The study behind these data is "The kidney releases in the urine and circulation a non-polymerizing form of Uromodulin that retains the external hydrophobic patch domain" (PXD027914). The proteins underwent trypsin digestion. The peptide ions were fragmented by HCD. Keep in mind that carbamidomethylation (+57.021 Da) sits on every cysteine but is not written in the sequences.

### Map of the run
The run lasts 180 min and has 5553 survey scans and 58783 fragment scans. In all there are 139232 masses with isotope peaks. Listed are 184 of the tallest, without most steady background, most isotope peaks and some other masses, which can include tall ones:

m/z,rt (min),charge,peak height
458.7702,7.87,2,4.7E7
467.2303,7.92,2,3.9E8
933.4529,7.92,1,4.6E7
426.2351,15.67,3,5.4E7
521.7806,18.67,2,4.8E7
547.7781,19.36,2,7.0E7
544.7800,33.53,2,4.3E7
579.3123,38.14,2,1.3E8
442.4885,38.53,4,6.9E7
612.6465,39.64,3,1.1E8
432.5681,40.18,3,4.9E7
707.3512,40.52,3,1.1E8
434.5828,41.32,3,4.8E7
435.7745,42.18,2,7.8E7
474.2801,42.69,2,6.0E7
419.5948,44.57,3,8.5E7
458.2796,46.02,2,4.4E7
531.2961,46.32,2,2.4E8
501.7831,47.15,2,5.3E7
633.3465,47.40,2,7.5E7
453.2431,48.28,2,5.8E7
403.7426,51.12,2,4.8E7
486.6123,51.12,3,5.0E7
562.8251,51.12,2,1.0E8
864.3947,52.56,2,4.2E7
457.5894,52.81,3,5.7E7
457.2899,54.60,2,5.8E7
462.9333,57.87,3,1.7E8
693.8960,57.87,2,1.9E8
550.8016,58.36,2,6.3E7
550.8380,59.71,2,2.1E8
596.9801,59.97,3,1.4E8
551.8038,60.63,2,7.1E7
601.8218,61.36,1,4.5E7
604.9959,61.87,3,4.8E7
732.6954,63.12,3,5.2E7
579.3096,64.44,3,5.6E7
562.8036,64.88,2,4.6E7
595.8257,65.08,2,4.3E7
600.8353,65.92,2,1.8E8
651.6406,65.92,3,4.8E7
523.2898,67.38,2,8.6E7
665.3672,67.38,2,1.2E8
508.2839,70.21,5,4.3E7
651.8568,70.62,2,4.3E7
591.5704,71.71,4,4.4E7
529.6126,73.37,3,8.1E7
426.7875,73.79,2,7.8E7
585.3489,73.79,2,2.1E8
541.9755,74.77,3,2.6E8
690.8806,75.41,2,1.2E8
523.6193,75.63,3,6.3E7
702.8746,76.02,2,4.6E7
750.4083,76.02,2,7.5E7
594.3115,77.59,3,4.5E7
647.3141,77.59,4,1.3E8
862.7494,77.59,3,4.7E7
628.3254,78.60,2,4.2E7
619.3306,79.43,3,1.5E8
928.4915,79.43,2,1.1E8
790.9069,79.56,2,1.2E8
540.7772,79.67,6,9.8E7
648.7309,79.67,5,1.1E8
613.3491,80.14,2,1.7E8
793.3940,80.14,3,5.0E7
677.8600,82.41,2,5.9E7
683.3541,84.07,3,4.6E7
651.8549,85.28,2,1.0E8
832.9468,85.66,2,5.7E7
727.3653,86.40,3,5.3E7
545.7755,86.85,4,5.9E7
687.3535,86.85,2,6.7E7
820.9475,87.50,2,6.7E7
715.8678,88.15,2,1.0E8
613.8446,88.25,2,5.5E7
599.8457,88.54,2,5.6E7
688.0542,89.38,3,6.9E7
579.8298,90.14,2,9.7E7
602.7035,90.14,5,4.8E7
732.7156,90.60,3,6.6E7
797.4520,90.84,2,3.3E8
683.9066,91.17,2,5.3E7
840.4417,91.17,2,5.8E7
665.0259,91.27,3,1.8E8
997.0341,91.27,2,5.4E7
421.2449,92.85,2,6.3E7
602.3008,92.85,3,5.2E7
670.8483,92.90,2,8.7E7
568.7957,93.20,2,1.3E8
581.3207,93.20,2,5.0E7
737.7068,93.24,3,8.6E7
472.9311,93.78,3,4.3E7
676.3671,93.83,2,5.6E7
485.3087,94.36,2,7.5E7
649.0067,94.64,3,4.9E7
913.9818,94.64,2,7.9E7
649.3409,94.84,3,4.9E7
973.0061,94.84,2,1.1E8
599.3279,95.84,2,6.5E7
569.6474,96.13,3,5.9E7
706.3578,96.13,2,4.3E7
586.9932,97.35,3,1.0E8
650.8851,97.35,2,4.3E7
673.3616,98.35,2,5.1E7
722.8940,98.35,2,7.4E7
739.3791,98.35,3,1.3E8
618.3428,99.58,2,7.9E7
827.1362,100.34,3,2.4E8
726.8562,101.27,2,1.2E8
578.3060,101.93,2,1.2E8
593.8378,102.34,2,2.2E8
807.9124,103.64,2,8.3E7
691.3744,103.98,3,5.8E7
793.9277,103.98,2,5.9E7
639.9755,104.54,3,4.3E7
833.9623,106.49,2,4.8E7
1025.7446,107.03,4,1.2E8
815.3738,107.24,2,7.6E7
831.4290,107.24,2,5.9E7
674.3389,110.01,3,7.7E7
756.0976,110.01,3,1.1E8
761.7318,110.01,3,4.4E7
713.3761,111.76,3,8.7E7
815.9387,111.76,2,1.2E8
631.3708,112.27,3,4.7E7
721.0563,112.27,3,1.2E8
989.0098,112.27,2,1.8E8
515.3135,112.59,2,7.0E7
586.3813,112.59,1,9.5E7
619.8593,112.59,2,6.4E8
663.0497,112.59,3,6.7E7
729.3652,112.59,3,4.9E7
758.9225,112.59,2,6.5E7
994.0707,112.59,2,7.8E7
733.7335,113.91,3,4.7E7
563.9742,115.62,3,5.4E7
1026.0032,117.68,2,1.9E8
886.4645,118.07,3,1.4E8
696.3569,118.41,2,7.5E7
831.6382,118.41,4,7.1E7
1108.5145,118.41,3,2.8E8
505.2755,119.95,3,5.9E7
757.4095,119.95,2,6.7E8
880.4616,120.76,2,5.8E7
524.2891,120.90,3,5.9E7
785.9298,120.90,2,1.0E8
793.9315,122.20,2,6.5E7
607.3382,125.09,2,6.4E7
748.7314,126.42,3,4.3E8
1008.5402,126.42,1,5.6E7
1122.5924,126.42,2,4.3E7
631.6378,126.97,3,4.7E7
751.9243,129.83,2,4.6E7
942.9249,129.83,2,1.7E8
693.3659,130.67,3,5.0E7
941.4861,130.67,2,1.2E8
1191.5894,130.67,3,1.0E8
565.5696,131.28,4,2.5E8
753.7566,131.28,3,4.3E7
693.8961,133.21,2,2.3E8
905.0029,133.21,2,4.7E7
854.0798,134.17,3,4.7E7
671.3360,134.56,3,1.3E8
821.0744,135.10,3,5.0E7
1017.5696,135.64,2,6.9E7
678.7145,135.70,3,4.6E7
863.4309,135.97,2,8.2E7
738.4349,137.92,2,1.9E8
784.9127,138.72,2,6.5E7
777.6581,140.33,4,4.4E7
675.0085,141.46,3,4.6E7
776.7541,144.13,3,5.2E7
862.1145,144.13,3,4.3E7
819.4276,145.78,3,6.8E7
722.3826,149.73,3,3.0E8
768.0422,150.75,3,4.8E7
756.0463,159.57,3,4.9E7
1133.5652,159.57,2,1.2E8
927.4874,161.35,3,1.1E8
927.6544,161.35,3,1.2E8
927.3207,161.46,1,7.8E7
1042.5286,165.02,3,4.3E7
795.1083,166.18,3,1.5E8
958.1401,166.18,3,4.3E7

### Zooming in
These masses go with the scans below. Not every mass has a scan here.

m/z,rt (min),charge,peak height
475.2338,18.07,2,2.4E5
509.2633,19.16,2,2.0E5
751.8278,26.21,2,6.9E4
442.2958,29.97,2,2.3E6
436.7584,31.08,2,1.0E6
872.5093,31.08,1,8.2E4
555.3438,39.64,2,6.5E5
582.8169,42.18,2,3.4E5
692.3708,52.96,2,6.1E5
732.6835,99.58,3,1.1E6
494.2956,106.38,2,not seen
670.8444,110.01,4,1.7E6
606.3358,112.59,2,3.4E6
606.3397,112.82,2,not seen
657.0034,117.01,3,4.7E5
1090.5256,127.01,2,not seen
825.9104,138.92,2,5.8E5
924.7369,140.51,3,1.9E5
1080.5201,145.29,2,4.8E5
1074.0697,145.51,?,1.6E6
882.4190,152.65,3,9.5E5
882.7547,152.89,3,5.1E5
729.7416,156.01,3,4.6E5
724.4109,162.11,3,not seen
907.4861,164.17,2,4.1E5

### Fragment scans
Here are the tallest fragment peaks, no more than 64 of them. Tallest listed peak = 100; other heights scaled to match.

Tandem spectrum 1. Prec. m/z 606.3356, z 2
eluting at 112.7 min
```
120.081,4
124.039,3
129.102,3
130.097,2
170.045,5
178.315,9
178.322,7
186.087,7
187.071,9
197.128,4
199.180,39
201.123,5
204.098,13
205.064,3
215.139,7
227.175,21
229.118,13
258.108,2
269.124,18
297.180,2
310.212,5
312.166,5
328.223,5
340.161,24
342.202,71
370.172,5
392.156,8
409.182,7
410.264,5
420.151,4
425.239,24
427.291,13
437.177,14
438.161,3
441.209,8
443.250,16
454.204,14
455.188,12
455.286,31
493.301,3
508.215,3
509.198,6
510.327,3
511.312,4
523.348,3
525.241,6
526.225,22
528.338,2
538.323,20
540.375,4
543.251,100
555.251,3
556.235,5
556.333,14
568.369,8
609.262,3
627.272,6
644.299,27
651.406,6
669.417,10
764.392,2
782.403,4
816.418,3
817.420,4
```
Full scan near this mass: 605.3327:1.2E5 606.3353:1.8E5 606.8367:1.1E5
Interpreted peaks: 204.098 is y2 +NA; 543.251 is y6; 644.299 is y7 +T; 227.175 is b2 +LI; 342.202 is b3 +D; 455.286 is b4 +L; 568.369 is b5 +L; 669.417 is b6 +T; 186.087 is y2-H2O; 187.071 is y2-NH3; 258.108 is y3-NH3; 526.225 is y6-NH3; 627.272 is y7-NH3; 651.406 is b6-H2O; 199.180 is a2; 427.291 is a4; 540.375 is a5; 197.128 is internal LT-H2O; 201.123 is internal ID-CO; 215.139 is internal LT; 229.118 is internal ID; 269.124 is internal PGN; 310.212 is internal LLT-H2O; 328.223 is internal LLT; 340.161 is internal PGNA; 370.172 is internal TPGN; 443.250 is internal DLLT; 454.204 is internal PGNAN
Candidate: LIDLLTPGNANA
Assignment confidence: 50%
Could also be: LLDLLTPGNANA (50%)
The sequence fits with Ile and with Leu.

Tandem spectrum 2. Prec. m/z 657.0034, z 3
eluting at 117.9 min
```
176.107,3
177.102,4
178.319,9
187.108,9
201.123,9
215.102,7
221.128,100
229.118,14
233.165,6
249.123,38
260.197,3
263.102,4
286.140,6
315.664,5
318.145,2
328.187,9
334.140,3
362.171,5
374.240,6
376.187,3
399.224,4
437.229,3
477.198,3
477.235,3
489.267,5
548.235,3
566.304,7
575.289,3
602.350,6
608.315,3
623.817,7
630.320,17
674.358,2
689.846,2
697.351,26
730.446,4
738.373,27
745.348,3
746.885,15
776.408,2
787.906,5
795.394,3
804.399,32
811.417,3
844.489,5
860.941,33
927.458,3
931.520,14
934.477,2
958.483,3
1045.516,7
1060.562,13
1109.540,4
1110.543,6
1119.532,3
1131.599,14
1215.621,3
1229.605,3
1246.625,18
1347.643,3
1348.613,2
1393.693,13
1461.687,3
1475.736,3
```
Interpreted peaks: 260.197 is y2 +IK; 374.240 is y3 +N; 489.267 is y4 +D; 602.350 is y5 +L; 730.446 is y6 +K; 844.489 is y7 +N; 931.520 is y8 +S; 1060.562 is y9 +E; 1131.599 is y10 +A; 566.304 is y10(2+); 1246.625 is y11 +D; 623.817 is y11(2+); 1393.693 is y12 +F; 697.351 is y12(2+); 746.885 is y13(2+) +V; 804.399 is y14(2+) +D; 860.941 is y15(2+) +I; 934.477 is y16(2+) +F; 249.123 is b2 +TF; 477.235 is b4 +ID; 1229.605 is y11-NH3; 1475.736 is y13-NH3; 738.373 is y13-NH3(2+); 795.394 is y14-H2O(2+); 221.128 is a2; 187.108 is internal DV-CO; 201.123 is internal ID-CO; 215.102 is internal DV; 229.118 is internal ID; 263.102 is internal FD; 328.187 is internal IDV; 334.140 is internal FDA; 362.171 is internal DVF; 376.187 is internal FID; 477.198 is internal DVFD
Candidate: TFIDVFDAESNKLDNIK
Assignment confidence: 99%

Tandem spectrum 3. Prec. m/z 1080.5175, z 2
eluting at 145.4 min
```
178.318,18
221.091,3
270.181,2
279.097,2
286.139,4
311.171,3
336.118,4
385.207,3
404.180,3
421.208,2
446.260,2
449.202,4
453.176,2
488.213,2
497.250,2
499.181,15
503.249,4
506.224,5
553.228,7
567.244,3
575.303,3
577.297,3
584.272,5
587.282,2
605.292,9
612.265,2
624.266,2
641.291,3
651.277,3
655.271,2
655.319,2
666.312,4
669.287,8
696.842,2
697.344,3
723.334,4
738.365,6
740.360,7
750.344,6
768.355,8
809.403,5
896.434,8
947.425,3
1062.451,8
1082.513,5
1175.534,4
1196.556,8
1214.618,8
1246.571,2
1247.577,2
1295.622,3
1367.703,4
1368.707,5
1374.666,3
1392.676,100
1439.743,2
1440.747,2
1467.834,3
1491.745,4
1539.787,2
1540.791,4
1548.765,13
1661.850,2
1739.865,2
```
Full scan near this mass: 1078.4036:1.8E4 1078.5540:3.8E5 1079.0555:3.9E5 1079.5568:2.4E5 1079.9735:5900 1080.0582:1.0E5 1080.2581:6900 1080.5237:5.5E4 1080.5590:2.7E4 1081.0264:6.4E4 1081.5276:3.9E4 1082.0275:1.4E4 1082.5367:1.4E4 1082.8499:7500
Interpreted peaks: 446.260 is y4; 575.303 is y5 +E; 738.365 is y6 +Y; 809.403 is y7 +A; 896.434 is y8 +S; 1082.513 is y9 +W; 1196.556 is y10 +N; 1295.622 is y11 +V; 1392.676 is y12 +P; 696.842 is y12(2+); 1491.745 is y13 +V; 1548.765 is y14 +G; 1661.850 is y15 +L; 221.091 is b2 +YG; 499.181 is b4 +YD; 612.265 is b5 +L; 669.287 is b6 +G; 768.355 is b7 +V; 1374.666 is y12-H2O; 651.277 is b6-H2O; 750.344 is b7-H2O; 1247.577 is b11-NH3; 584.272 is a5; 641.291 is a6; 740.360 is a7; 270.181 is internal LGV; 279.097 is internal YD; 286.139 is internal DLG; 311.171 is internal PVN; 336.118 is internal GYD; 385.207 is internal DLGV; 449.202 is internal GYDL; 497.250 is internal PVNW; 655.319 is internal PVNWSA; 697.344 is y12(2+) 13C
Candidate: YGYDLGVPVNWSAYEDIAK
Assignment confidence: 98%

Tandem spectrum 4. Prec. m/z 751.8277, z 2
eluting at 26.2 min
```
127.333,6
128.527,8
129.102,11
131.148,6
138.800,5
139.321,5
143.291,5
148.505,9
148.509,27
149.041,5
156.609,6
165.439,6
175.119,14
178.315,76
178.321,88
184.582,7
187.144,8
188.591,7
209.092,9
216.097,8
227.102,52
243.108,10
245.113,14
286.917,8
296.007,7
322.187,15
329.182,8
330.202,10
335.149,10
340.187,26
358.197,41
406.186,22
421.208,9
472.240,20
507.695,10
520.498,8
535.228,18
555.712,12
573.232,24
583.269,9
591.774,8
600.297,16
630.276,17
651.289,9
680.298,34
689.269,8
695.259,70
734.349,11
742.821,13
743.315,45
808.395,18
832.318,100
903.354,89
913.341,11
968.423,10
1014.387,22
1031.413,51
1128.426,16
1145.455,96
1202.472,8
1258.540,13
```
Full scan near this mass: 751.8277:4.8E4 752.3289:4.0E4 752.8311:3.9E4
Interpreted peaks: 175.119 is y1 +R; 335.149 is y2 +C; 406.186 is y3 +A; 535.228 is y4 +E; 695.259 is y5 +C; 832.318 is y6 +H; 903.354 is y7 +A; 1031.413 is y8 +Q; 1145.455 is y9 +N; 573.232 is y9(2+); 1258.540 is y10 +L; 680.298 is y11(2+) +T; 245.113 is b2 +[Acetyl]-TT; 358.197 is b3 +L; 472.240 is b4 +N; 600.297 is b5 +Q; 808.395 is b7 +AH; 968.423 is b8 +C; 1014.387 is y8-NH3; 507.695 is y8-NH3(2+); 1128.426 is y9-NH3; 227.102 is b2-H2O; 340.187 is b3-H2O; 583.269 is b5-NH3; 330.202 is a3; 742.821 is prec-H2O(2+); 743.315 is prec-NH3(2+); 243.108 is internal NQ; 329.182 is internal TLN
Candidate: [Acetyl]-TTLNQAHCEACR
Assignment confidence: 99%

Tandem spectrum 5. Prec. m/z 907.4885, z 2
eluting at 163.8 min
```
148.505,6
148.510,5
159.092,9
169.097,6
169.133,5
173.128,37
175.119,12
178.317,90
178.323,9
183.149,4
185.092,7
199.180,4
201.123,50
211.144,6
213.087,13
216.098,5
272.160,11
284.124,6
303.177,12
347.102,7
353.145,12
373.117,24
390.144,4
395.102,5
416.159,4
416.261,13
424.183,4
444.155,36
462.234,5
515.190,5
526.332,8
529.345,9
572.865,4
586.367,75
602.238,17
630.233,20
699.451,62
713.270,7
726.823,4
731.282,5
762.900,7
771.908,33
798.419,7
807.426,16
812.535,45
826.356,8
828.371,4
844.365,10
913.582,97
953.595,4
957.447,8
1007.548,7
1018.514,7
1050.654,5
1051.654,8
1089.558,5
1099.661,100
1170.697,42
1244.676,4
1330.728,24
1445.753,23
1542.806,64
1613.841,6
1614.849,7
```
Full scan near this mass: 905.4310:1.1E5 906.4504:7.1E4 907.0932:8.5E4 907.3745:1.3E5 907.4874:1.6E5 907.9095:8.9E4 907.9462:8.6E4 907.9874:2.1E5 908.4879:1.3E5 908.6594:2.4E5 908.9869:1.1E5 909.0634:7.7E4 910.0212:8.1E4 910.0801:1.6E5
Interpreted peaks: 175.119 is y1 +R; 303.177 is y2 +Q; 416.261 is y3 +I; 529.345 is y4 +L; 586.367 is y5 +G; 699.451 is y6 +L; 812.535 is y7 +L; 913.582 is y8 +T; 1099.661 is y9 +W; 1170.697 is y10 +A; 1330.728 is y11 +C; 1445.753 is y12 +D; 1542.806 is y13 +P; 771.908 is y13(2+); 1613.841 is y14 +A; 807.426 is y14(2+); 201.123 is b2 +SL; 272.160 is b3 +A; 762.900 is y13-H2O(2+); 798.419 is y14-H2O(2+); 173.128 is a2; 169.097 is internal AP; 185.092 is internal PD-CO; 213.087 is internal PD; 284.124 is internal APD; 347.102 is internal DCA; 373.117 is internal PDC; 444.155 is internal APDC; 630.233 is internal PDCAW; 731.282 is internal PDCAWT; 159.092 is imm W; 1614.849 is y14 13C
Candidate: SLAPDCAWTLLGLIQR
Assignment confidence: 99%

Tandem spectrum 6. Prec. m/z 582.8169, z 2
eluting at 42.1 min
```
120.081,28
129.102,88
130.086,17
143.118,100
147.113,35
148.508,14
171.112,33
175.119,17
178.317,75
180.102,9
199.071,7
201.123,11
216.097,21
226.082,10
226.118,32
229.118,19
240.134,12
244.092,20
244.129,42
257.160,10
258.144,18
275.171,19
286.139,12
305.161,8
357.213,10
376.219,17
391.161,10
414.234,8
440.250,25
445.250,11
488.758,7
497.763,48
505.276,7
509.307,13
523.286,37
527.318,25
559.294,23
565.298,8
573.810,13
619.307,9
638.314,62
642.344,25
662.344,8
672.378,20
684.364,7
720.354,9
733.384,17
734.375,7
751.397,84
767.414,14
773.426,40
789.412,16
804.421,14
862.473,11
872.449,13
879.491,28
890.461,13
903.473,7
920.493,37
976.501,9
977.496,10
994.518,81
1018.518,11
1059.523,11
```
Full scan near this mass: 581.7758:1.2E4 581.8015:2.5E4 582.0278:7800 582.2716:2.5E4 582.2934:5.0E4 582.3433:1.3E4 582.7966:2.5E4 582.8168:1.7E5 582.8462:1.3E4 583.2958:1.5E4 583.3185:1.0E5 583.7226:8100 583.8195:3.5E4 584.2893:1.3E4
Interpreted peaks: 147.113 is y1 +K; 275.171 is y2 +Q; 376.219 is y3 +T; 523.286 is y4 +F; 638.314 is y5 +D; 751.397 is y6 +L; 879.491 is y7 +K; 440.250 is y7(2+); 994.518 is y8 +D; 497.763 is y8(2+); 171.112 is b2 +GI; 286.139 is b3 +D; 414.234 is b4 +K; 527.318 is b5 +L; 642.344 is b6 +D; 789.412 is b7 +F; 890.461 is b8 +T; 1018.518 is b9 +Q; 129.102 is y1-H2O; 130.086 is y1-NH3; 257.160 is y2-H2O; 505.276 is y4-H2O; 733.384 is y6-H2O; 734.375 is y6-NH3; 862.473 is y7-NH3; 976.501 is y8-H2O; 977.496 is y8-NH3; 488.758 is y8-H2O(2+); 509.307 is b5-H2O; 872.449 is b8-H2O; 143.118 is a2; 258.144 is a3; 573.810 is prec-H2O(2+); 201.123 is internal ID-CO; 229.118 is internal ID; 244.129 is internal DK; 357.213 is internal IDK; 120.081 is imm F
Candidate: GIDKLDFTQK
Assignment confidence: 99%

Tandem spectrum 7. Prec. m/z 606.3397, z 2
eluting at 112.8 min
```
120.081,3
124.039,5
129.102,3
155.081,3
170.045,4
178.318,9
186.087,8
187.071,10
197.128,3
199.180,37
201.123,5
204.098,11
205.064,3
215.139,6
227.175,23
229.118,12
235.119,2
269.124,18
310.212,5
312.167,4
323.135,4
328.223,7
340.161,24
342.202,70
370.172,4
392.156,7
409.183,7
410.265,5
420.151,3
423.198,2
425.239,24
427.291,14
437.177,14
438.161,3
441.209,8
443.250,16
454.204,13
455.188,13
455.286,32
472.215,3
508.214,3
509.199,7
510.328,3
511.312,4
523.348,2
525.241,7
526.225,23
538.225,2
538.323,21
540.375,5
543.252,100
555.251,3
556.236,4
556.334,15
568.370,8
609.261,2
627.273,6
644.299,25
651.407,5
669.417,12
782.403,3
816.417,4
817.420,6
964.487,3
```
Interpreted peaks: 204.098 is y2 +NA; 543.252 is y6; 644.299 is y7 +T; 227.175 is b2 +LI; 342.202 is b3 +D; 455.286 is b4 +L; 568.370 is b5 +L; 669.417 is b6 +T; 186.087 is y2-H2O; 187.071 is y2-NH3; 526.225 is y6-NH3; 627.273 is y7-NH3; 651.407 is b6-H2O; 199.180 is a2; 427.291 is a4; 540.375 is a5; 155.081 is internal PG; 197.128 is internal LT-H2O; 201.123 is internal ID-CO; 215.139 is internal LT; 229.118 is internal ID; 269.124 is internal PGN; 310.212 is internal LLT-H2O; 328.223 is internal LLT; 340.161 is internal PGNA; 370.172 is internal TPGN; 443.250 is internal DLLT; 454.204 is internal PGNAN
Candidate: LIDLLTPGNANA
Assignment confidence: 45%
Could also be: LLDLLTPGNANA (45%)
The sequence fits with Ile and with Leu.

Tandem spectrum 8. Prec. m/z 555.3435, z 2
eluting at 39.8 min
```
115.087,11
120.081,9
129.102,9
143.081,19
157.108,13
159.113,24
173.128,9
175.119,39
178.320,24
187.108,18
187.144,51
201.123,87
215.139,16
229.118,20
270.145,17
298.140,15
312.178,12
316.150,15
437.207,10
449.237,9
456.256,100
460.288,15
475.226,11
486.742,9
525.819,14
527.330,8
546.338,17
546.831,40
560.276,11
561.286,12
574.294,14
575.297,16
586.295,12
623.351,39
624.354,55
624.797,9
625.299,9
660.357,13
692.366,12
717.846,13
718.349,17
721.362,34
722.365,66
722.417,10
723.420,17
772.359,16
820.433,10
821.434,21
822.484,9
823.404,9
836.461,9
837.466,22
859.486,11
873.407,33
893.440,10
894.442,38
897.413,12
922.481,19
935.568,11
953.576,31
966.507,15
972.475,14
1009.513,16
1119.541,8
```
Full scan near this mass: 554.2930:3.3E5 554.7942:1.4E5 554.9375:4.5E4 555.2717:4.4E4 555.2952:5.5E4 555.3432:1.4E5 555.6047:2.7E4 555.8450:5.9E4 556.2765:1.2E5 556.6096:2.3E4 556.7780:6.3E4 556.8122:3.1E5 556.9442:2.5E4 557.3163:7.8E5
Interpreted peaks: 175.119 is y1 +R; 953.576 is y8; 723.420 is b6; 822.484 is b7 +V; 935.568 is b8 +L; 157.108 is y1-H2O; 546.338 is prec-H2O(2+); 546.831 is prec-NH3(2+)
Candidate: RPVIEQVLR
Assignment confidence: 55%
Could also be: RLLAEAPALR (15%)
The fragments do not clearly separate these candidates.

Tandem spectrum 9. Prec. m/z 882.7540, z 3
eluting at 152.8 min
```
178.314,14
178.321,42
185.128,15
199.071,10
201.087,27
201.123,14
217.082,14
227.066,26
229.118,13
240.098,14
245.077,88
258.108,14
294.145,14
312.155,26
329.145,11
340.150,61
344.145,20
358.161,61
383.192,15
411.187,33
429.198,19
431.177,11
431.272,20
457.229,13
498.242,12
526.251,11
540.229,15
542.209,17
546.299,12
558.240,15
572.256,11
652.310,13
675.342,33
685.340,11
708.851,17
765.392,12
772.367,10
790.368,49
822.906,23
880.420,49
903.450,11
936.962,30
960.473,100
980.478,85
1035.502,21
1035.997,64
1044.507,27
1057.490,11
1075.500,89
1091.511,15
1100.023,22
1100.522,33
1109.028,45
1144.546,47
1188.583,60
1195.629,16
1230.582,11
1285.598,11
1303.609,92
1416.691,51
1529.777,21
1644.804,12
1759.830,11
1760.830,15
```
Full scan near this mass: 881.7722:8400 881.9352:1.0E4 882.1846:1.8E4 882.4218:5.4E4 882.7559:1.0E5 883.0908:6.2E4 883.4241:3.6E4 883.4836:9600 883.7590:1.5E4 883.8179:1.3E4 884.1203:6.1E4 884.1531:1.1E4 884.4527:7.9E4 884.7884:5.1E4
Interpreted peaks: 431.272 is y4; 546.299 is y5 +D; 675.342 is y6 +E; 790.368 is y7 +D; 903.450 is y8 +I; 960.473 is y9 +G; 1075.500 is y10 +D; 1188.583 is y11 +I; 1303.609 is y12 +D; 652.310 is y12(2+); 1416.691 is y13 +L; 708.851 is y13(2+); 1529.777 is y14 +L; 765.392 is y14(2+); 1644.804 is y15 +D; 822.906 is y15(2+); 1759.830 is y16 +D; 880.420 is y16(2+); 936.962 is y17(2+) +I; 980.478 is y18(2+) +S; 1044.507 is y19(2+) +Q; 1109.028 is y20(2+) +E; 1144.546 is y21(2+) +A; 245.077 is b2 +ED; 358.161 is b3 +L; 429.198 is b4 +A; 558.240 is b5 +E; 1057.490 is y10-H2O; 1285.598 is y12-H2O; 1035.502 is y19-H2O(2+); 1035.997 is y19-NH3(2+); 1100.023 is y20-H2O(2+); 1100.522 is y20-NH3(2+); 227.066 is b2-H2O; 340.150 is b3-H2O; 411.187 is b4-H2O; 540.229 is b5-H2O; 217.082 is a2; 185.128 is internal LA; 201.087 is internal AE; 201.123 is internal SI; 229.118 is internal DL; 240.098 is internal EQ-H2O; 258.108 is internal EQ; 329.145 is internal AEQ; 344.145 is internal IDD; 431.177 is internal SIDD; 457.229 is internal IDDL; 1760.830 is y16 13C
Candidate: EDLAEQSIDDLLDIDGIDEDRAGK picked at isotope +1
Assignment confidence: 99%

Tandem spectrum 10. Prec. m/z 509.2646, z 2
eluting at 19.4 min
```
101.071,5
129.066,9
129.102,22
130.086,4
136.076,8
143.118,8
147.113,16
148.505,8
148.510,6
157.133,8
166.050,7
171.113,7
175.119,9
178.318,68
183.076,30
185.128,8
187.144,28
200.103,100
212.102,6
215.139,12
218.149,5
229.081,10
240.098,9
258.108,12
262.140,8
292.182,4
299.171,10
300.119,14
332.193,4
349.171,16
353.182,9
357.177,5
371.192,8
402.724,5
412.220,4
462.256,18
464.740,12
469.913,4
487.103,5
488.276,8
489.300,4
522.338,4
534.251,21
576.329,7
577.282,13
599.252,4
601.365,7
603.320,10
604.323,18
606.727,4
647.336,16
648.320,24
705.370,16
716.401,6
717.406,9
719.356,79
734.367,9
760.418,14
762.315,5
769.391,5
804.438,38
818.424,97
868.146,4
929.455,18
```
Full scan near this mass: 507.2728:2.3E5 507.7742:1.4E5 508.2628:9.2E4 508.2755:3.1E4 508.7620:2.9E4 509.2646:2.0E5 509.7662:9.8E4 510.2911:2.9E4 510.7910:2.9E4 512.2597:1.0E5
Interpreted peaks: 147.113 is y1 +K; 262.140 is y2 +D; 349.171 is y3 +S; 462.256 is y4 +L; 577.282 is y5 +D; 648.320 is y6 +A; 719.356 is y7 +A; 818.424 is y8 +V; 200.103 is b2 +AQ; 299.171 is b3 +V; 129.102 is y1-H2O; 130.086 is y1-NH3; 929.455 is y9-NH3; 464.740 is y9-H2O(2+); 183.076 is b2-NH3; 353.182 is b4-NH3; 143.118 is internal VA-CO; 171.113 is internal VA; 258.108 is internal AAD; 357.177 is internal VAAD; 371.192 is internal AADL; 101.071 is imm Q
Candidate: AQVAADLSDK
Assignment confidence: 99%

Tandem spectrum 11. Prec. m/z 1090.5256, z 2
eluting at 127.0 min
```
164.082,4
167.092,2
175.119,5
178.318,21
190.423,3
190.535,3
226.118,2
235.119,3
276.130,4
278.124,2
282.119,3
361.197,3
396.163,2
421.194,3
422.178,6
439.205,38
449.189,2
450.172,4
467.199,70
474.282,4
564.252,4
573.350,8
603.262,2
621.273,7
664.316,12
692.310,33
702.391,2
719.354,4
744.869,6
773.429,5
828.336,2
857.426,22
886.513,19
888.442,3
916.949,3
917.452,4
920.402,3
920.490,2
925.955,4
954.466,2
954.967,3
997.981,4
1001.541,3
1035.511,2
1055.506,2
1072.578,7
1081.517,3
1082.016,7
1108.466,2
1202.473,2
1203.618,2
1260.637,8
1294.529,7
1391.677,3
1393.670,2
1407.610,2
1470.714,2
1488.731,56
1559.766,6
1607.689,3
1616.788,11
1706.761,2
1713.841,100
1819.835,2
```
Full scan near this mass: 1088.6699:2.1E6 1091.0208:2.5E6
Interpreted peaks: 175.119 is y1 +R; 361.197 is y2 +W; 474.282 is y3 +L; 573.350 is y4 +V; 702.391 is y5 +E; 773.429 is y6 +A; 886.513 is y7 +I; 1001.541 is y8 +D; 1072.578 is y9 +A; 1203.618 is y10 +M; 1260.637 is y11 +G; 1391.677 is y12 +M; 1488.731 is y13 +P; 744.869 is y13(2+); 1559.766 is y14 +A; 1616.788 is y15 +G; 1713.841 is y16 +P; 857.426 is y16(2+); 925.955 is y17(2+) +H; 954.466 is y18(2+) +G; 997.981 is y19(2+) +S; 467.199 is b5; 564.252 is b6 +P; 621.273 is b7 +G; 692.310 is b8 +A; 920.402 is b10 +PM; 1108.466 is b12 +GM; 1294.529 is b14 +AD; 1407.610 is b15 +I; 1607.689 is b17 +AE; 1706.761 is b18 +V; 1819.835 is b19 +L; 1470.714 is y13-H2O; 916.949 is y17-H2O(2+); 449.189 is b5-H2O; 450.172 is b5-NH3; 603.262 is b7-H2O; 439.205 is a5; 664.316 is a8; 1081.517 is prec-H2O(2+); 1082.016 is prec-NH3(2+); 226.118 is internal PGA; 235.119 is internal HP; 282.119 is internal SGH; 396.163 is internal NSGH; 917.452 is y17-H2O(2+) 13C; 954.967 is y18(2+) 13C
Candidate: ANSGHPGAPMGMADIAEVLWR
Assignment confidence: 99%

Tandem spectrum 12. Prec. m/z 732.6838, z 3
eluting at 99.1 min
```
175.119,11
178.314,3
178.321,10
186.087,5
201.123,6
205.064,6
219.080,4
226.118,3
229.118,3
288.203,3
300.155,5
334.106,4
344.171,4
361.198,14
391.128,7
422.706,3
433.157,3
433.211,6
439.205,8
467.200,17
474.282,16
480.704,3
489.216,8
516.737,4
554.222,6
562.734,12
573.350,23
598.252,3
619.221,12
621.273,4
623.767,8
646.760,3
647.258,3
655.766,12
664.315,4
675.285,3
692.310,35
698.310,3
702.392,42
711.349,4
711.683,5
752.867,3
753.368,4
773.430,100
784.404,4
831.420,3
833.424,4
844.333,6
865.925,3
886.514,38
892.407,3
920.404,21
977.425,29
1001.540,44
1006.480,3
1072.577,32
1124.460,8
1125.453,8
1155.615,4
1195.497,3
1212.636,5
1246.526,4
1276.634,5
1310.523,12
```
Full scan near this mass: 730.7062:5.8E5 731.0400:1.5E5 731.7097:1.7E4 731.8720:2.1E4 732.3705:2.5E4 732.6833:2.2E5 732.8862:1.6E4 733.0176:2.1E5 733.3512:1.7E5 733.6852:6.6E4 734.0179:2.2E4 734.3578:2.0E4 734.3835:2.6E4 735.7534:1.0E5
Against scan 11, the neutral mass is about 15.99 Da heavier. The peaks in common include scan 11's y2, y3, y4, y5, y6, y7, y8 and y9. Moved by the same mass, divided by the ion's charge: scan 11's b12 to 1124.460, b14 to 1310.523, y11 to 1276.634, y13(2+) to 752.867.
Interpreted peaks: 175.119 is y1 +R; 361.198 is y2 +W; 474.282 is y3 +L; 573.350 is y4 +V; 702.392 is y5 +E; 773.430 is y6 +A; 886.514 is y7 +I; 1001.540 is y8 +D; 1072.577 is y9 +A; 1276.634 is y11 +GM[Oxidation]; 752.867 is y13(2+) +PM; 186.087 is b2 +AN; 467.200 is b5 +SGH; 621.273 is b7 +PG; 692.310 is b8 +A; 920.404 is b10 +PM; 977.425 is b11 +G; 489.216 is b11(2+); 1124.460 is b12 +M[Oxidation]; 562.734 is b12(2+); 1195.497 is b13 +A; 598.252 is b13(2+); 1310.523 is b14 +D; 655.766 is b14(2+); 344.171 is y2-NH3; 1155.615 is y10-CH4SO; 1212.636 is y11-CH4SO; 675.285 is b8-NH3; 480.704 is b11-NH3(2+); 554.222 is b12-NH3(2+); 1246.526 is b14-CH4SO; 646.760 is b14-H2O(2+); 647.258 is b14-NH3(2+); 439.205 is a5; 664.315 is a8; 892.407 is a10; 711.349 is prec-CH4SO(3+); 201.123 is internal DI-CO; 205.064 is internal GM[Oxidation]; 219.080 is internal M[Oxidation]A; 226.118 is internal PGA; 229.118 is internal DI; 300.155 is internal ADI; 334.106 is internal M[Oxidation]AD; 391.128 is internal GM[Oxidation]AD; 433.157 is internal PMGM[Oxidation]; 619.221 is internal PMGM[Oxidation]AD; 711.683 is prec-CH4SO(3+) 13C; 753.368 is y13(2+) 13C
Candidate: ANSGHPGAPMGM[Oxidation]ADIAEVLWR
Assignment confidence: 99%

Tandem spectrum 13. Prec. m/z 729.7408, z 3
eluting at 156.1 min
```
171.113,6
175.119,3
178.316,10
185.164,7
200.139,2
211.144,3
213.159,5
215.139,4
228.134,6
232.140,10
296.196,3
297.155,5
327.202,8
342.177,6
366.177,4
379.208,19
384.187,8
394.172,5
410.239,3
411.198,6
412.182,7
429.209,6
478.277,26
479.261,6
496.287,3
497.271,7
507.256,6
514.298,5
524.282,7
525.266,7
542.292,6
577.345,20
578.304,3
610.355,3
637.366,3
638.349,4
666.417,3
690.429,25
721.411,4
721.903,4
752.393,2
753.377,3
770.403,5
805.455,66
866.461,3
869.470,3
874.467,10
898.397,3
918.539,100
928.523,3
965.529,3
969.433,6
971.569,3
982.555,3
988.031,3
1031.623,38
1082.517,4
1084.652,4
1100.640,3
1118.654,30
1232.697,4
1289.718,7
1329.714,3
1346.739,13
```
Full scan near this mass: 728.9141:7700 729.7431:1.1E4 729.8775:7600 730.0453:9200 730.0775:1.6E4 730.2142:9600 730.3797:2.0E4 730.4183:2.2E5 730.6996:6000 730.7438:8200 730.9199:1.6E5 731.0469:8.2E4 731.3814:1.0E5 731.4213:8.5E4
Interpreted peaks: 898.397 is y8; 969.433 is y9 +A; 1082.517 is y10 +I; 874.467 is y16(2+); 988.031 is y18(2+) +NL; 213.159 is b2 +VL; 327.202 is b3 +N; 200.139 is y2-H2O; 185.164 is a2
Candidate: VLNLPLVDKLIAFEAM[Oxidation]EGAK
Assignment confidence: 90%
Probable second peptide in the scan: LGGNSLLDLVVFGR, 2+, precursor 730.41. Ions: 171.113 is b2; 175.119 is y1; 228.134 is b3; 232.140 is y2; 342.177 is b4; 379.208 is y3; 429.209 is b5; 478.277 is y4; 542.292 is b6; 577.345 is y5; 690.429 is y6; 770.403 is b8; 805.455 is y7; 918.539 is y8; 982.555 is b10; 1031.623 is y9; 1118.654 is y10; 1232.697 is y11; 1289.718 is y12; 1346.739 is y13

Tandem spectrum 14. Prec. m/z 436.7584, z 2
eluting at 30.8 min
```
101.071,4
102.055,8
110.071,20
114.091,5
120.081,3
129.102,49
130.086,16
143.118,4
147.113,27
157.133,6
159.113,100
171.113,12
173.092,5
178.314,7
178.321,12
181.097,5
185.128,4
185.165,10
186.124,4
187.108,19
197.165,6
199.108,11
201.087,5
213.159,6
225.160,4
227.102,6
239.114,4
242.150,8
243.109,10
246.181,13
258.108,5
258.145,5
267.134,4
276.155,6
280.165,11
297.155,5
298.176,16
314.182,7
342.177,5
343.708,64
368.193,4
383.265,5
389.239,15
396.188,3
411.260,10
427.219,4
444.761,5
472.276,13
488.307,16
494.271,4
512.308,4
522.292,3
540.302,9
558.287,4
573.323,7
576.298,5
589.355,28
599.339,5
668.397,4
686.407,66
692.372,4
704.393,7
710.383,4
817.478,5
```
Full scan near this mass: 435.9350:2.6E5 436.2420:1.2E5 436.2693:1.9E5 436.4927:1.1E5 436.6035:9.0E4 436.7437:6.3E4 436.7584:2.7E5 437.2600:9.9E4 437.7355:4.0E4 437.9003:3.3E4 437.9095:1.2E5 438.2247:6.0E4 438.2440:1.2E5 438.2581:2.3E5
Interpreted peaks: 147.113 is y1 +K; 276.155 is y2 +E; 389.239 is y3 +L; 488.307 is y4 +V; 589.355 is y5 +T; 686.407 is y6 +P; 343.708 is y6(2+); 187.108 is b2 +SV; 129.102 is y1-H2O; 130.086 is y1-NH3; 258.145 is y2-H2O; 668.397 is y6-H2O; 159.113 is a2; 171.113 is internal PT-CO; 181.097 is internal PT-H2O; 185.165 is internal VL-CO; 199.108 is internal PT; 213.159 is internal VL; 280.165 is internal VPT-H2O; 298.176 is internal VPT; 411.260 is internal PTVL; 540.302 is internal PTVLE; 102.055 is imm E
Candidate: SVPTVLEK
Assignment confidence: 99%

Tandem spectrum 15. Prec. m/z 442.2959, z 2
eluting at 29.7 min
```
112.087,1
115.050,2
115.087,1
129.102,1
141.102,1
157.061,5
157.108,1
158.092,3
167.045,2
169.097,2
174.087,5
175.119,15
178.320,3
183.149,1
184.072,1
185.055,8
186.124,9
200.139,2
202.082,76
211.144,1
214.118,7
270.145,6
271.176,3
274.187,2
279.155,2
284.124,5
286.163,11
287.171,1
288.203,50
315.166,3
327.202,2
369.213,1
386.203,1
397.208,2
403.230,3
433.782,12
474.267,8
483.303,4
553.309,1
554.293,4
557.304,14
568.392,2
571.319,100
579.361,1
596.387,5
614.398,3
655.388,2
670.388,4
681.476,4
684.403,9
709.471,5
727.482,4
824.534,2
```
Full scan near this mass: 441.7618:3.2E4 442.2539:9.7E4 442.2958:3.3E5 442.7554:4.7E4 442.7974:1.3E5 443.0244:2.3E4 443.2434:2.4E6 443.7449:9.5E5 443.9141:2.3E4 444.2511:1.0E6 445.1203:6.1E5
Interpreted peaks: 175.119 is y1 +R; 288.203 is y2 +L; 614.398 is y5 +NVL; 727.482 is y6 +L; 483.303 is b4; 596.387 is b5 +L; 709.471 is b6 +L; 157.108 is y1-H2O; 158.092 is y1-NH3; 271.176 is y2-NH3; 579.361 is b5-NH3; 568.392 is a5; 681.476 is a6; 433.782 is prec-NH3(2+); 112.087 is imm R-NH3
Candidate: RLNVLLR
Assignment confidence: 99%
Probable second peptide in the scan: NVIPGEVR, 2+, precursor 442.25. Ions: 214.118 is b2; 274.187 is y2; 327.202 is b3; 403.230 is y3; 557.304 is y5; 670.388 is y6

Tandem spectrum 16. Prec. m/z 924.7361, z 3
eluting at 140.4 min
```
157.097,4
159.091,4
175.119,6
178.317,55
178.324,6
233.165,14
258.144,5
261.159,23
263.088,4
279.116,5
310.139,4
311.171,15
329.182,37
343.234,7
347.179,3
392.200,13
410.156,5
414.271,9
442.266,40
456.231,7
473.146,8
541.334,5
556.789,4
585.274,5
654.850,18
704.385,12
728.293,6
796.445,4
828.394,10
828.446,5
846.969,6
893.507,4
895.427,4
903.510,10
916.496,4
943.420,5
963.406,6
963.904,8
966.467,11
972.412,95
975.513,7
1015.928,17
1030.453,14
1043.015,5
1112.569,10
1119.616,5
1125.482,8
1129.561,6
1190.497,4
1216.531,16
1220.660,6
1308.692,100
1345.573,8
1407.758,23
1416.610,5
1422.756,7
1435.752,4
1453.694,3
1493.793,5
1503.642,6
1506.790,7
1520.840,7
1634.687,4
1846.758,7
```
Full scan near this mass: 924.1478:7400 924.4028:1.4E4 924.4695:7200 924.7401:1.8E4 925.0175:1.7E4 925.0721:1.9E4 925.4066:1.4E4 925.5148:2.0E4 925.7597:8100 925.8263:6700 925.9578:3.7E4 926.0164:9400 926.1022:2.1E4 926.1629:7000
Interpreted peaks: 175.119 is y1 +R; 456.231 is y4 +GSH; 585.274 is y5 +E; 943.420 is y9; 1030.453 is y10 +S; 1216.531 is y11 +W; 1345.573 is y12 +E; 1416.610 is y13 +A; 1503.642 is y14 +S; 1634.687 is y15 +M; 1846.758 is y17 +PD; 972.412 is y18(2+) +P; 1015.928 is y19(2+) +S; 1190.497 is y22(2+) +MFA; 261.159 is b2 +LF; 392.200 is b3 +M; 963.406 is y18-H2O(2+); 963.904 is y18-NH3(2+); 233.165 is a2; 310.139 is internal PPD; 410.156 is internal FMM; 159.091 is imm W
Candidate: LFMMFASPPDMSAEWSDSGVEGSHR picked at isotope +1
Assignment confidence: 99%

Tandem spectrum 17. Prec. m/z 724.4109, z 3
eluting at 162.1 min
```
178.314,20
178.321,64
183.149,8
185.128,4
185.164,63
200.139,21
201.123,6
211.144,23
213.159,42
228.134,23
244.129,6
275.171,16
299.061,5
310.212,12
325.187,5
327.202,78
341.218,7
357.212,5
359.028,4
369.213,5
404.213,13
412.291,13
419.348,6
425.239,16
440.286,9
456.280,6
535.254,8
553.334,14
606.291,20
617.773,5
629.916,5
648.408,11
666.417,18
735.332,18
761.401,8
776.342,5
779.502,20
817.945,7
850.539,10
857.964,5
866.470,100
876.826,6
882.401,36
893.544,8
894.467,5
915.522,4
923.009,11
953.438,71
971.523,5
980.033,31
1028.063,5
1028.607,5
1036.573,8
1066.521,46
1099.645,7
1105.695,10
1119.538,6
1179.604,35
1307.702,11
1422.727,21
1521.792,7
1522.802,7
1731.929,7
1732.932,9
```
Compared with scan 13, the neutral mass is about 15.99 Da lighter. Recurring here: scan 13's b2 and b3. Moved by the same mass, divided by the ion's charge: that scan's y8 to 882.401, y9 to 953.438, y10 to 1066.521, y16(2+) to 866.470, y18(2+) to 980.033.
Interpreted peaks: 275.171 is y3 +GAK; 404.213 is y4 +E; 535.254 is y5 +M; 606.291 is y6 +A; 735.332 is y7 +E; 882.401 is y8 +F; 953.438 is y9 +A; 1066.521 is y10 +I; 1179.604 is y11 +L; 1307.702 is y12 +K; 1422.727 is y13 +D; 1521.792 is y14 +V; 761.401 is y14(2+); 817.945 is y15(2+) +L; 1731.929 is y16 +P; 866.470 is y16(2+); 923.009 is y17(2+) +L; 980.033 is y18(2+) +N; 1036.573 is y19(2+) +L; 213.159 is b2 +VL; 327.202 is b3 +N; 440.286 is b4 +L; 1105.695 is b10; 200.139 is y2-H2O; 201.123 is y2-NH3; 857.964 is y16-NH3(2+); 971.523 is y18-NH3(2+); 1028.063 is y19-NH3(2+); 185.164 is a2; 412.291 is a4; 183.149 is internal LP-CO; 185.128 is internal IA; 211.144 is internal LP; 228.134 is internal LN; 244.129 is internal DK; 310.212 is internal PLV; 325.187 is internal NLP; 341.218 is internal LNL; 357.212 is internal DKL; 425.239 is internal PLVD; 456.280 is internal LVDK; 553.334 is internal PLVDK; 666.417 is internal PLVDKL; 1522.802 is y14 13C; 1732.932 is y16 13C
Candidate: VLNLPLVDKLIAFEAMEGAK
Assignment confidence: 99%

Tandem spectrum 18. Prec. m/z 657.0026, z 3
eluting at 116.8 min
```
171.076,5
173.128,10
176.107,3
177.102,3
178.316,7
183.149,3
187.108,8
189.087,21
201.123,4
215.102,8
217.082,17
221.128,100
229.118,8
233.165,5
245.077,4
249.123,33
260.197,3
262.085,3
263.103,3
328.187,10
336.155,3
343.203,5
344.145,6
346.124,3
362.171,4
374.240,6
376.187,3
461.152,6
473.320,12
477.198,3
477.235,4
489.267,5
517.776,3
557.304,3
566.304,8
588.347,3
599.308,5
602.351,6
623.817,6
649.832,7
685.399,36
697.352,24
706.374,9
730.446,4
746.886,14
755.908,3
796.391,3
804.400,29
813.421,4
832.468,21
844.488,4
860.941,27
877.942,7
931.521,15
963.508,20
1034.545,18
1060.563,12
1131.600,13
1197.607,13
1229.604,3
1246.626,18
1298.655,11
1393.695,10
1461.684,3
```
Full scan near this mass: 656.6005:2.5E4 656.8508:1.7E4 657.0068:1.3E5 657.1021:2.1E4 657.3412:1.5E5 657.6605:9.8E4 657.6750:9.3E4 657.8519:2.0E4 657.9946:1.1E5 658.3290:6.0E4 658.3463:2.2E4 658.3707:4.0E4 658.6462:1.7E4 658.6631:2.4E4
Same precursor as scan 2. Shared peaks include scan 2's y10(2+), y11, y11(2+), y12, y12(2+), y13(2+), y14(2+) and y15(2+).
Interpreted peaks: 260.197 is y2 +IK; 374.240 is y3 +N; 489.267 is y4 +D; 602.351 is y5 +L; 730.446 is y6 +K; 844.488 is y7 +N; 931.521 is y8 +S; 1060.563 is y9 +E; 1131.600 is y10 +A; 566.304 is y10(2+); 1246.626 is y11 +D; 623.817 is y11(2+); 1393.695 is y12 +F; 697.352 is y12(2+); 746.886 is y13(2+) +V; 804.400 is y14(2+) +D; 860.941 is y15(2+) +I; 249.123 is b2 +TF; 477.235 is b4 +ID; 557.304 is y10-H2O(2+); 1229.604 is y11-NH3; 221.128 is a2; 187.108 is internal DV-CO; 201.123 is internal ID-CO; 215.102 is internal DV; 229.118 is internal ID; 263.103 is internal FD; 328.187 is internal IDV; 362.171 is internal DVF; 376.187 is internal FID; 477.198 is internal DVFD
Candidate: TFIDVFDAESNKLDNIK
Assignment confidence: 99%
Probable second peptide in the scan: SEEDVLTYAMFPDIGRK, 3+, precursor 657.66. Ions: 217.082 is b2; 346.124 is b3; 461.152 is b4; 473.320 is y4; 588.347 is y5; 685.399 is y6; 832.468 is y7; 963.508 is y8; 1034.545 is y9; 1197.607 is y10; 1298.655 is y11

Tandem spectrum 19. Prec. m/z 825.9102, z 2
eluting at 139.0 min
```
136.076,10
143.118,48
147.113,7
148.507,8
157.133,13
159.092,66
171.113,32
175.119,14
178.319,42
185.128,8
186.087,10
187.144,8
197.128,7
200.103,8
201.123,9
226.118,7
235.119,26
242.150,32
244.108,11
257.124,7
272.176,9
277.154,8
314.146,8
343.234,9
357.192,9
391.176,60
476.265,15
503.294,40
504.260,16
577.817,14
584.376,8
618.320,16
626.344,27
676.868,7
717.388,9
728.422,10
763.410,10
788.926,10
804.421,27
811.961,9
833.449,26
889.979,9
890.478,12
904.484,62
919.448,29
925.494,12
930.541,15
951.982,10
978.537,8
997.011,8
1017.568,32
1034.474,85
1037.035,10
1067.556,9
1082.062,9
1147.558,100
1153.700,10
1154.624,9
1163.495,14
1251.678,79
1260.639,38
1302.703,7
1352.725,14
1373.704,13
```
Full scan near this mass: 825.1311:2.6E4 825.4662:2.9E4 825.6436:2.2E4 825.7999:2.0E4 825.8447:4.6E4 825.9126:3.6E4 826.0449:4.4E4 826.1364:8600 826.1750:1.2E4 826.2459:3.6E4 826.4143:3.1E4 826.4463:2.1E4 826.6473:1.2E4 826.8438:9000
Interpreted peaks: 175.119 is y1 +R; 503.294 is y5; 618.320 is y6 +D; 717.388 is y7 +V; 804.421 is y8 +S; 919.448 is y9 +D; 1034.474 is y10 +D; 1147.558 is y11 +L; 1260.639 is y12 +L; 391.176 is b3 +FGW; 504.260 is b4 +L; 476.265 is a4; 357.192 is internal GWL; 159.092 is imm W
Candidate: FGWLLDDSVDGTLGR
Assignment confidence: 99%
Probable second peptide in the scan: AVAIDTFALEKDRFDSPLTAIANAQLTPHIAGNTTTAIR, 5+, precursor 825.64. Ions: 171.113 is b2; 242.150 is b3; 833.449 is y8; 904.484 is y9; 1017.568 is y10; 1154.624 is y11; 1251.678 is y12; 1352.725 is y13

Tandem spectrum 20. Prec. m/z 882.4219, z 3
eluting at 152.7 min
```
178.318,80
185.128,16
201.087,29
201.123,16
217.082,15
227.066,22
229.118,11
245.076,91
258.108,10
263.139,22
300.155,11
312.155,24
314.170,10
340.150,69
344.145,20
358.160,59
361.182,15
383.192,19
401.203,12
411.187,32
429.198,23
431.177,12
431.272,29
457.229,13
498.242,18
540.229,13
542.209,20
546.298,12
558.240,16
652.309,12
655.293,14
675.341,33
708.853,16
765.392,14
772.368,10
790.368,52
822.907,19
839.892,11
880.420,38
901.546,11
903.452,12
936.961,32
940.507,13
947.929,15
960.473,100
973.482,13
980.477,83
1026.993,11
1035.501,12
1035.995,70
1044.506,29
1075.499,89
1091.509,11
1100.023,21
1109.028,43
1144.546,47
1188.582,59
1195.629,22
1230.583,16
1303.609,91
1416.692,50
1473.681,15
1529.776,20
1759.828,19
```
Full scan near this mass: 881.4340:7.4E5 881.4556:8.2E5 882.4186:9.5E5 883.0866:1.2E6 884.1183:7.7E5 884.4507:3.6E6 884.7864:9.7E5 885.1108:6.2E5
Interpreted peaks: 431.272 is y4; 546.298 is y5 +D; 675.341 is y6 +E; 790.368 is y7 +D; 903.452 is y8 +I; 960.473 is y9 +G; 1075.499 is y10 +D; 1188.582 is y11 +I; 1303.609 is y12 +D; 652.309 is y12(2+); 1416.692 is y13 +L; 708.853 is y13(2+); 1529.776 is y14 +L; 765.392 is y14(2+); 822.907 is y15(2+) +D; 1759.828 is y16 +D; 880.420 is y16(2+); 936.961 is y17(2+) +I; 980.477 is y18(2+) +S; 1044.506 is y19(2+) +Q; 1109.028 is y20(2+) +E; 1144.546 is y21(2+) +A; 245.076 is b2 +ED; 358.160 is b3 +L; 429.198 is b4 +A; 558.240 is b5 +E; 1035.501 is y19-H2O(2+); 1035.995 is y19-NH3(2+); 1100.023 is y20-H2O(2+); 227.066 is b2-H2O; 340.150 is b3-H2O; 411.187 is b4-H2O; 540.229 is b5-H2O; 217.082 is a2; 401.203 is a4; 185.128 is internal LA; 201.087 is internal AE; 201.123 is internal SI; 229.118 is internal DL; 258.108 is internal EQ; 300.155 is internal DLA; 314.170 is internal LAE; 344.145 is internal IDD; 431.177 is internal SIDD; 457.229 is internal IDDL
Candidate: EDLAEQSIDDLLDIDGIDEDRAGK
Assignment confidence: 99%

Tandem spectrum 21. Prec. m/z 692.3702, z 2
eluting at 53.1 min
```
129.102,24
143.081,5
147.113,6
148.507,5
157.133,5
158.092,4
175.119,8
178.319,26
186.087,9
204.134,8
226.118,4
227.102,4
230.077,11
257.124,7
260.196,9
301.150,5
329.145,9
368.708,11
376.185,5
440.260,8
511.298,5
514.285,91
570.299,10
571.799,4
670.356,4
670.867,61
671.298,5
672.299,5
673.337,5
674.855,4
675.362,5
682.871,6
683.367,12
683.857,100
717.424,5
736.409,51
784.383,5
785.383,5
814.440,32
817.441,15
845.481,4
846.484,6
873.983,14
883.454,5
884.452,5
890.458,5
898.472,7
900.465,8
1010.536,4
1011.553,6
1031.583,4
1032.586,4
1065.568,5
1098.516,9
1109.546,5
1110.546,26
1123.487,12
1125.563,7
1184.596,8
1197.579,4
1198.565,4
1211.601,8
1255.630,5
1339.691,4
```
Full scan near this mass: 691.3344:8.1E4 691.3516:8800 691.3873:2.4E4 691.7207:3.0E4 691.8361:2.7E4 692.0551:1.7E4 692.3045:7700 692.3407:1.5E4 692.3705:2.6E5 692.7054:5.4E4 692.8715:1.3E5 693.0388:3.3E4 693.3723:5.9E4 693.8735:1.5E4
Interpreted peaks: 147.113 is y1 +K; 204.134 is y2 +G; 675.362 is y7; 890.458 is y9 +SQ; 1184.596 is y11 +FF; 1255.630 is y12 +A; 1065.568 is b10; 129.102 is y1-H2O; 301.150 is y3-H2O; 683.367 is prec-H2O(2+); 683.857 is prec-NH3(2+); 329.145 is internal GVDG
Candidate: KAFFSQSLGVDGK
Assignment confidence: 99%

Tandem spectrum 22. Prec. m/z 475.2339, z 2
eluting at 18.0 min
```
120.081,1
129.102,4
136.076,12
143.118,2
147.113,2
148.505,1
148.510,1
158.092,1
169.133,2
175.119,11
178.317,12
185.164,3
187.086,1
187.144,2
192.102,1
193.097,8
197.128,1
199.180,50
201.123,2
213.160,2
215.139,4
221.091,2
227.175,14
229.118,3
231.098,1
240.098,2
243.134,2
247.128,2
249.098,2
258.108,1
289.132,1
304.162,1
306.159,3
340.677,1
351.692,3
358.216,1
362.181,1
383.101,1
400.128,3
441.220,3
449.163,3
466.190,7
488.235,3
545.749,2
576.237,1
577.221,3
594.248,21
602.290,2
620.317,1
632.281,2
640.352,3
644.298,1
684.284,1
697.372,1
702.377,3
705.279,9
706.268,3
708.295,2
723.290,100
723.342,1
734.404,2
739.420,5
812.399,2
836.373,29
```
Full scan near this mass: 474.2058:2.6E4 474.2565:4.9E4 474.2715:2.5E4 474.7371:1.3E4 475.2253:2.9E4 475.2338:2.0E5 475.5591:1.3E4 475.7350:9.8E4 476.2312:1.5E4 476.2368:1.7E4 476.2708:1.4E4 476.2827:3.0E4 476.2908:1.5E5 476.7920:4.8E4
Interpreted peaks: 175.119 is y1 +R; 306.159 is y2 +M; 466.190 is y3 +C; 594.248 is y4 +Q; 723.290 is y5 +E; 836.373 is y6 +I; 227.175 is b2 +II; 158.092 is y1-NH3; 289.132 is y2-NH3; 449.163 is y3-NH3; 576.237 is y4-H2O; 577.221 is y4-NH3; 705.279 is y5-H2O; 706.268 is y5-NH3; 199.180 is a2; 215.139 is internal IE-CO; 240.098 is internal EQ-H2O; 243.134 is internal IE; 258.108 is internal EQ
Candidate: IIEQCMR
Assignment confidence: 99%

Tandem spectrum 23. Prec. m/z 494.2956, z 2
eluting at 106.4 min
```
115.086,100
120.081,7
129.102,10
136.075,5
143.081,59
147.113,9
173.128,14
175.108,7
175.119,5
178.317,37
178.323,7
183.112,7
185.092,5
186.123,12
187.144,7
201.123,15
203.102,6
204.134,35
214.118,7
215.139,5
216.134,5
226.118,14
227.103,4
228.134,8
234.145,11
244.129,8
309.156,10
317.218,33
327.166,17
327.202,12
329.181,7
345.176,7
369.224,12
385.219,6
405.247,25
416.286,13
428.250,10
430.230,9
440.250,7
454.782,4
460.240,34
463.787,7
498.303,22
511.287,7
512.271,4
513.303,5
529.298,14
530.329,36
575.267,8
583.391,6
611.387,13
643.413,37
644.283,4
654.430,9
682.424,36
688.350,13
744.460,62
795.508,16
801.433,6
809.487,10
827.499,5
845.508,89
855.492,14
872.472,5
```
Interpreted peaks: 147.113 is y1 +K; 204.134 is y2 +G; 317.218 is y3 +L; 416.286 is y4 +V; 530.329 is y5 +N; 643.413 is y6 +L; 744.460 is y7 +T; 845.508 is y8 +T; 143.081 is b1 +[Carbamyl]-V; 244.129 is b2 +T; 345.176 is b3 +T; 129.102 is y1-H2O; 186.123 is y2-H2O; 513.303 is y5-NH3; 827.499 is y8-H2O; 226.118 is b2-H2O; 327.166 is b3-H2O; 440.250 is b4-H2O; 115.086 is a1; 216.134 is a2; 175.108 is internal TT-CO; 185.092 is internal TT-H2O; 187.144 is internal TL-CO; 203.102 is internal TT; 214.118 is internal NV; 215.139 is internal TL; 228.134 is internal LN; 327.202 is internal LNV; 329.181 is internal TLN; 428.250 is internal TLNV; 430.230 is internal TTLN
Candidate: [Carbamyl]-VTTLNVLGK
Assignment confidence: 85%

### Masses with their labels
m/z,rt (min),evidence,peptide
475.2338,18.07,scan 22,IIEQCMR
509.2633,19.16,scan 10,AQVAADLSDK
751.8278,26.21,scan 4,[Acetyl]-TTLNQAHCEACR
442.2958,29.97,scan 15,RLNVLLR
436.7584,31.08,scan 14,SVPTVLEK
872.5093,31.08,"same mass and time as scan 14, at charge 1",SVPTVLEK
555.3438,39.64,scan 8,RPVIEQVLR (uncertain)
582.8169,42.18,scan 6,GIDKLDFTQK
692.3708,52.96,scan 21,KAFFSQSLGVDGK
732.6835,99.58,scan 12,ANSGHPGAPMGM[Oxidation]ADIAEVLWR
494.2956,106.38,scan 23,[Carbamyl]-VTTLNVLGK
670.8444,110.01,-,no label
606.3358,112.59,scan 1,LIDLLTPGNANA (I or L uncertain)
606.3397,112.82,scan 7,LIDLLTPGNANA (I or L uncertain)
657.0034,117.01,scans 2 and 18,TFIDVFDAESNKLDNIK
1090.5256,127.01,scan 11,ANSGHPGAPMGMADIAEVLWR
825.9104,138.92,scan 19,FGWLLDDSVDGTLGR
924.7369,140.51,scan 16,LFMMFASPPDMSAEWSDSGVEGSHR picked at isotope +1
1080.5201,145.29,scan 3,YGYDLGVPVNWSAYEDIAK
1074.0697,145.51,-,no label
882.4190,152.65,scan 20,EDLAEQSIDDLLDIDGIDEDRAGK
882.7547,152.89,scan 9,EDLAEQSIDDLLDIDGIDEDRAGK picked at isotope +1
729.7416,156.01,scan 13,VLNLPLVDKLIAFEAM[Oxidation]EGAK
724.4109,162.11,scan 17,VLNLPLVDKLIAFEAMEGAK
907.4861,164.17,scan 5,SLAPDCAWTLLGLIQR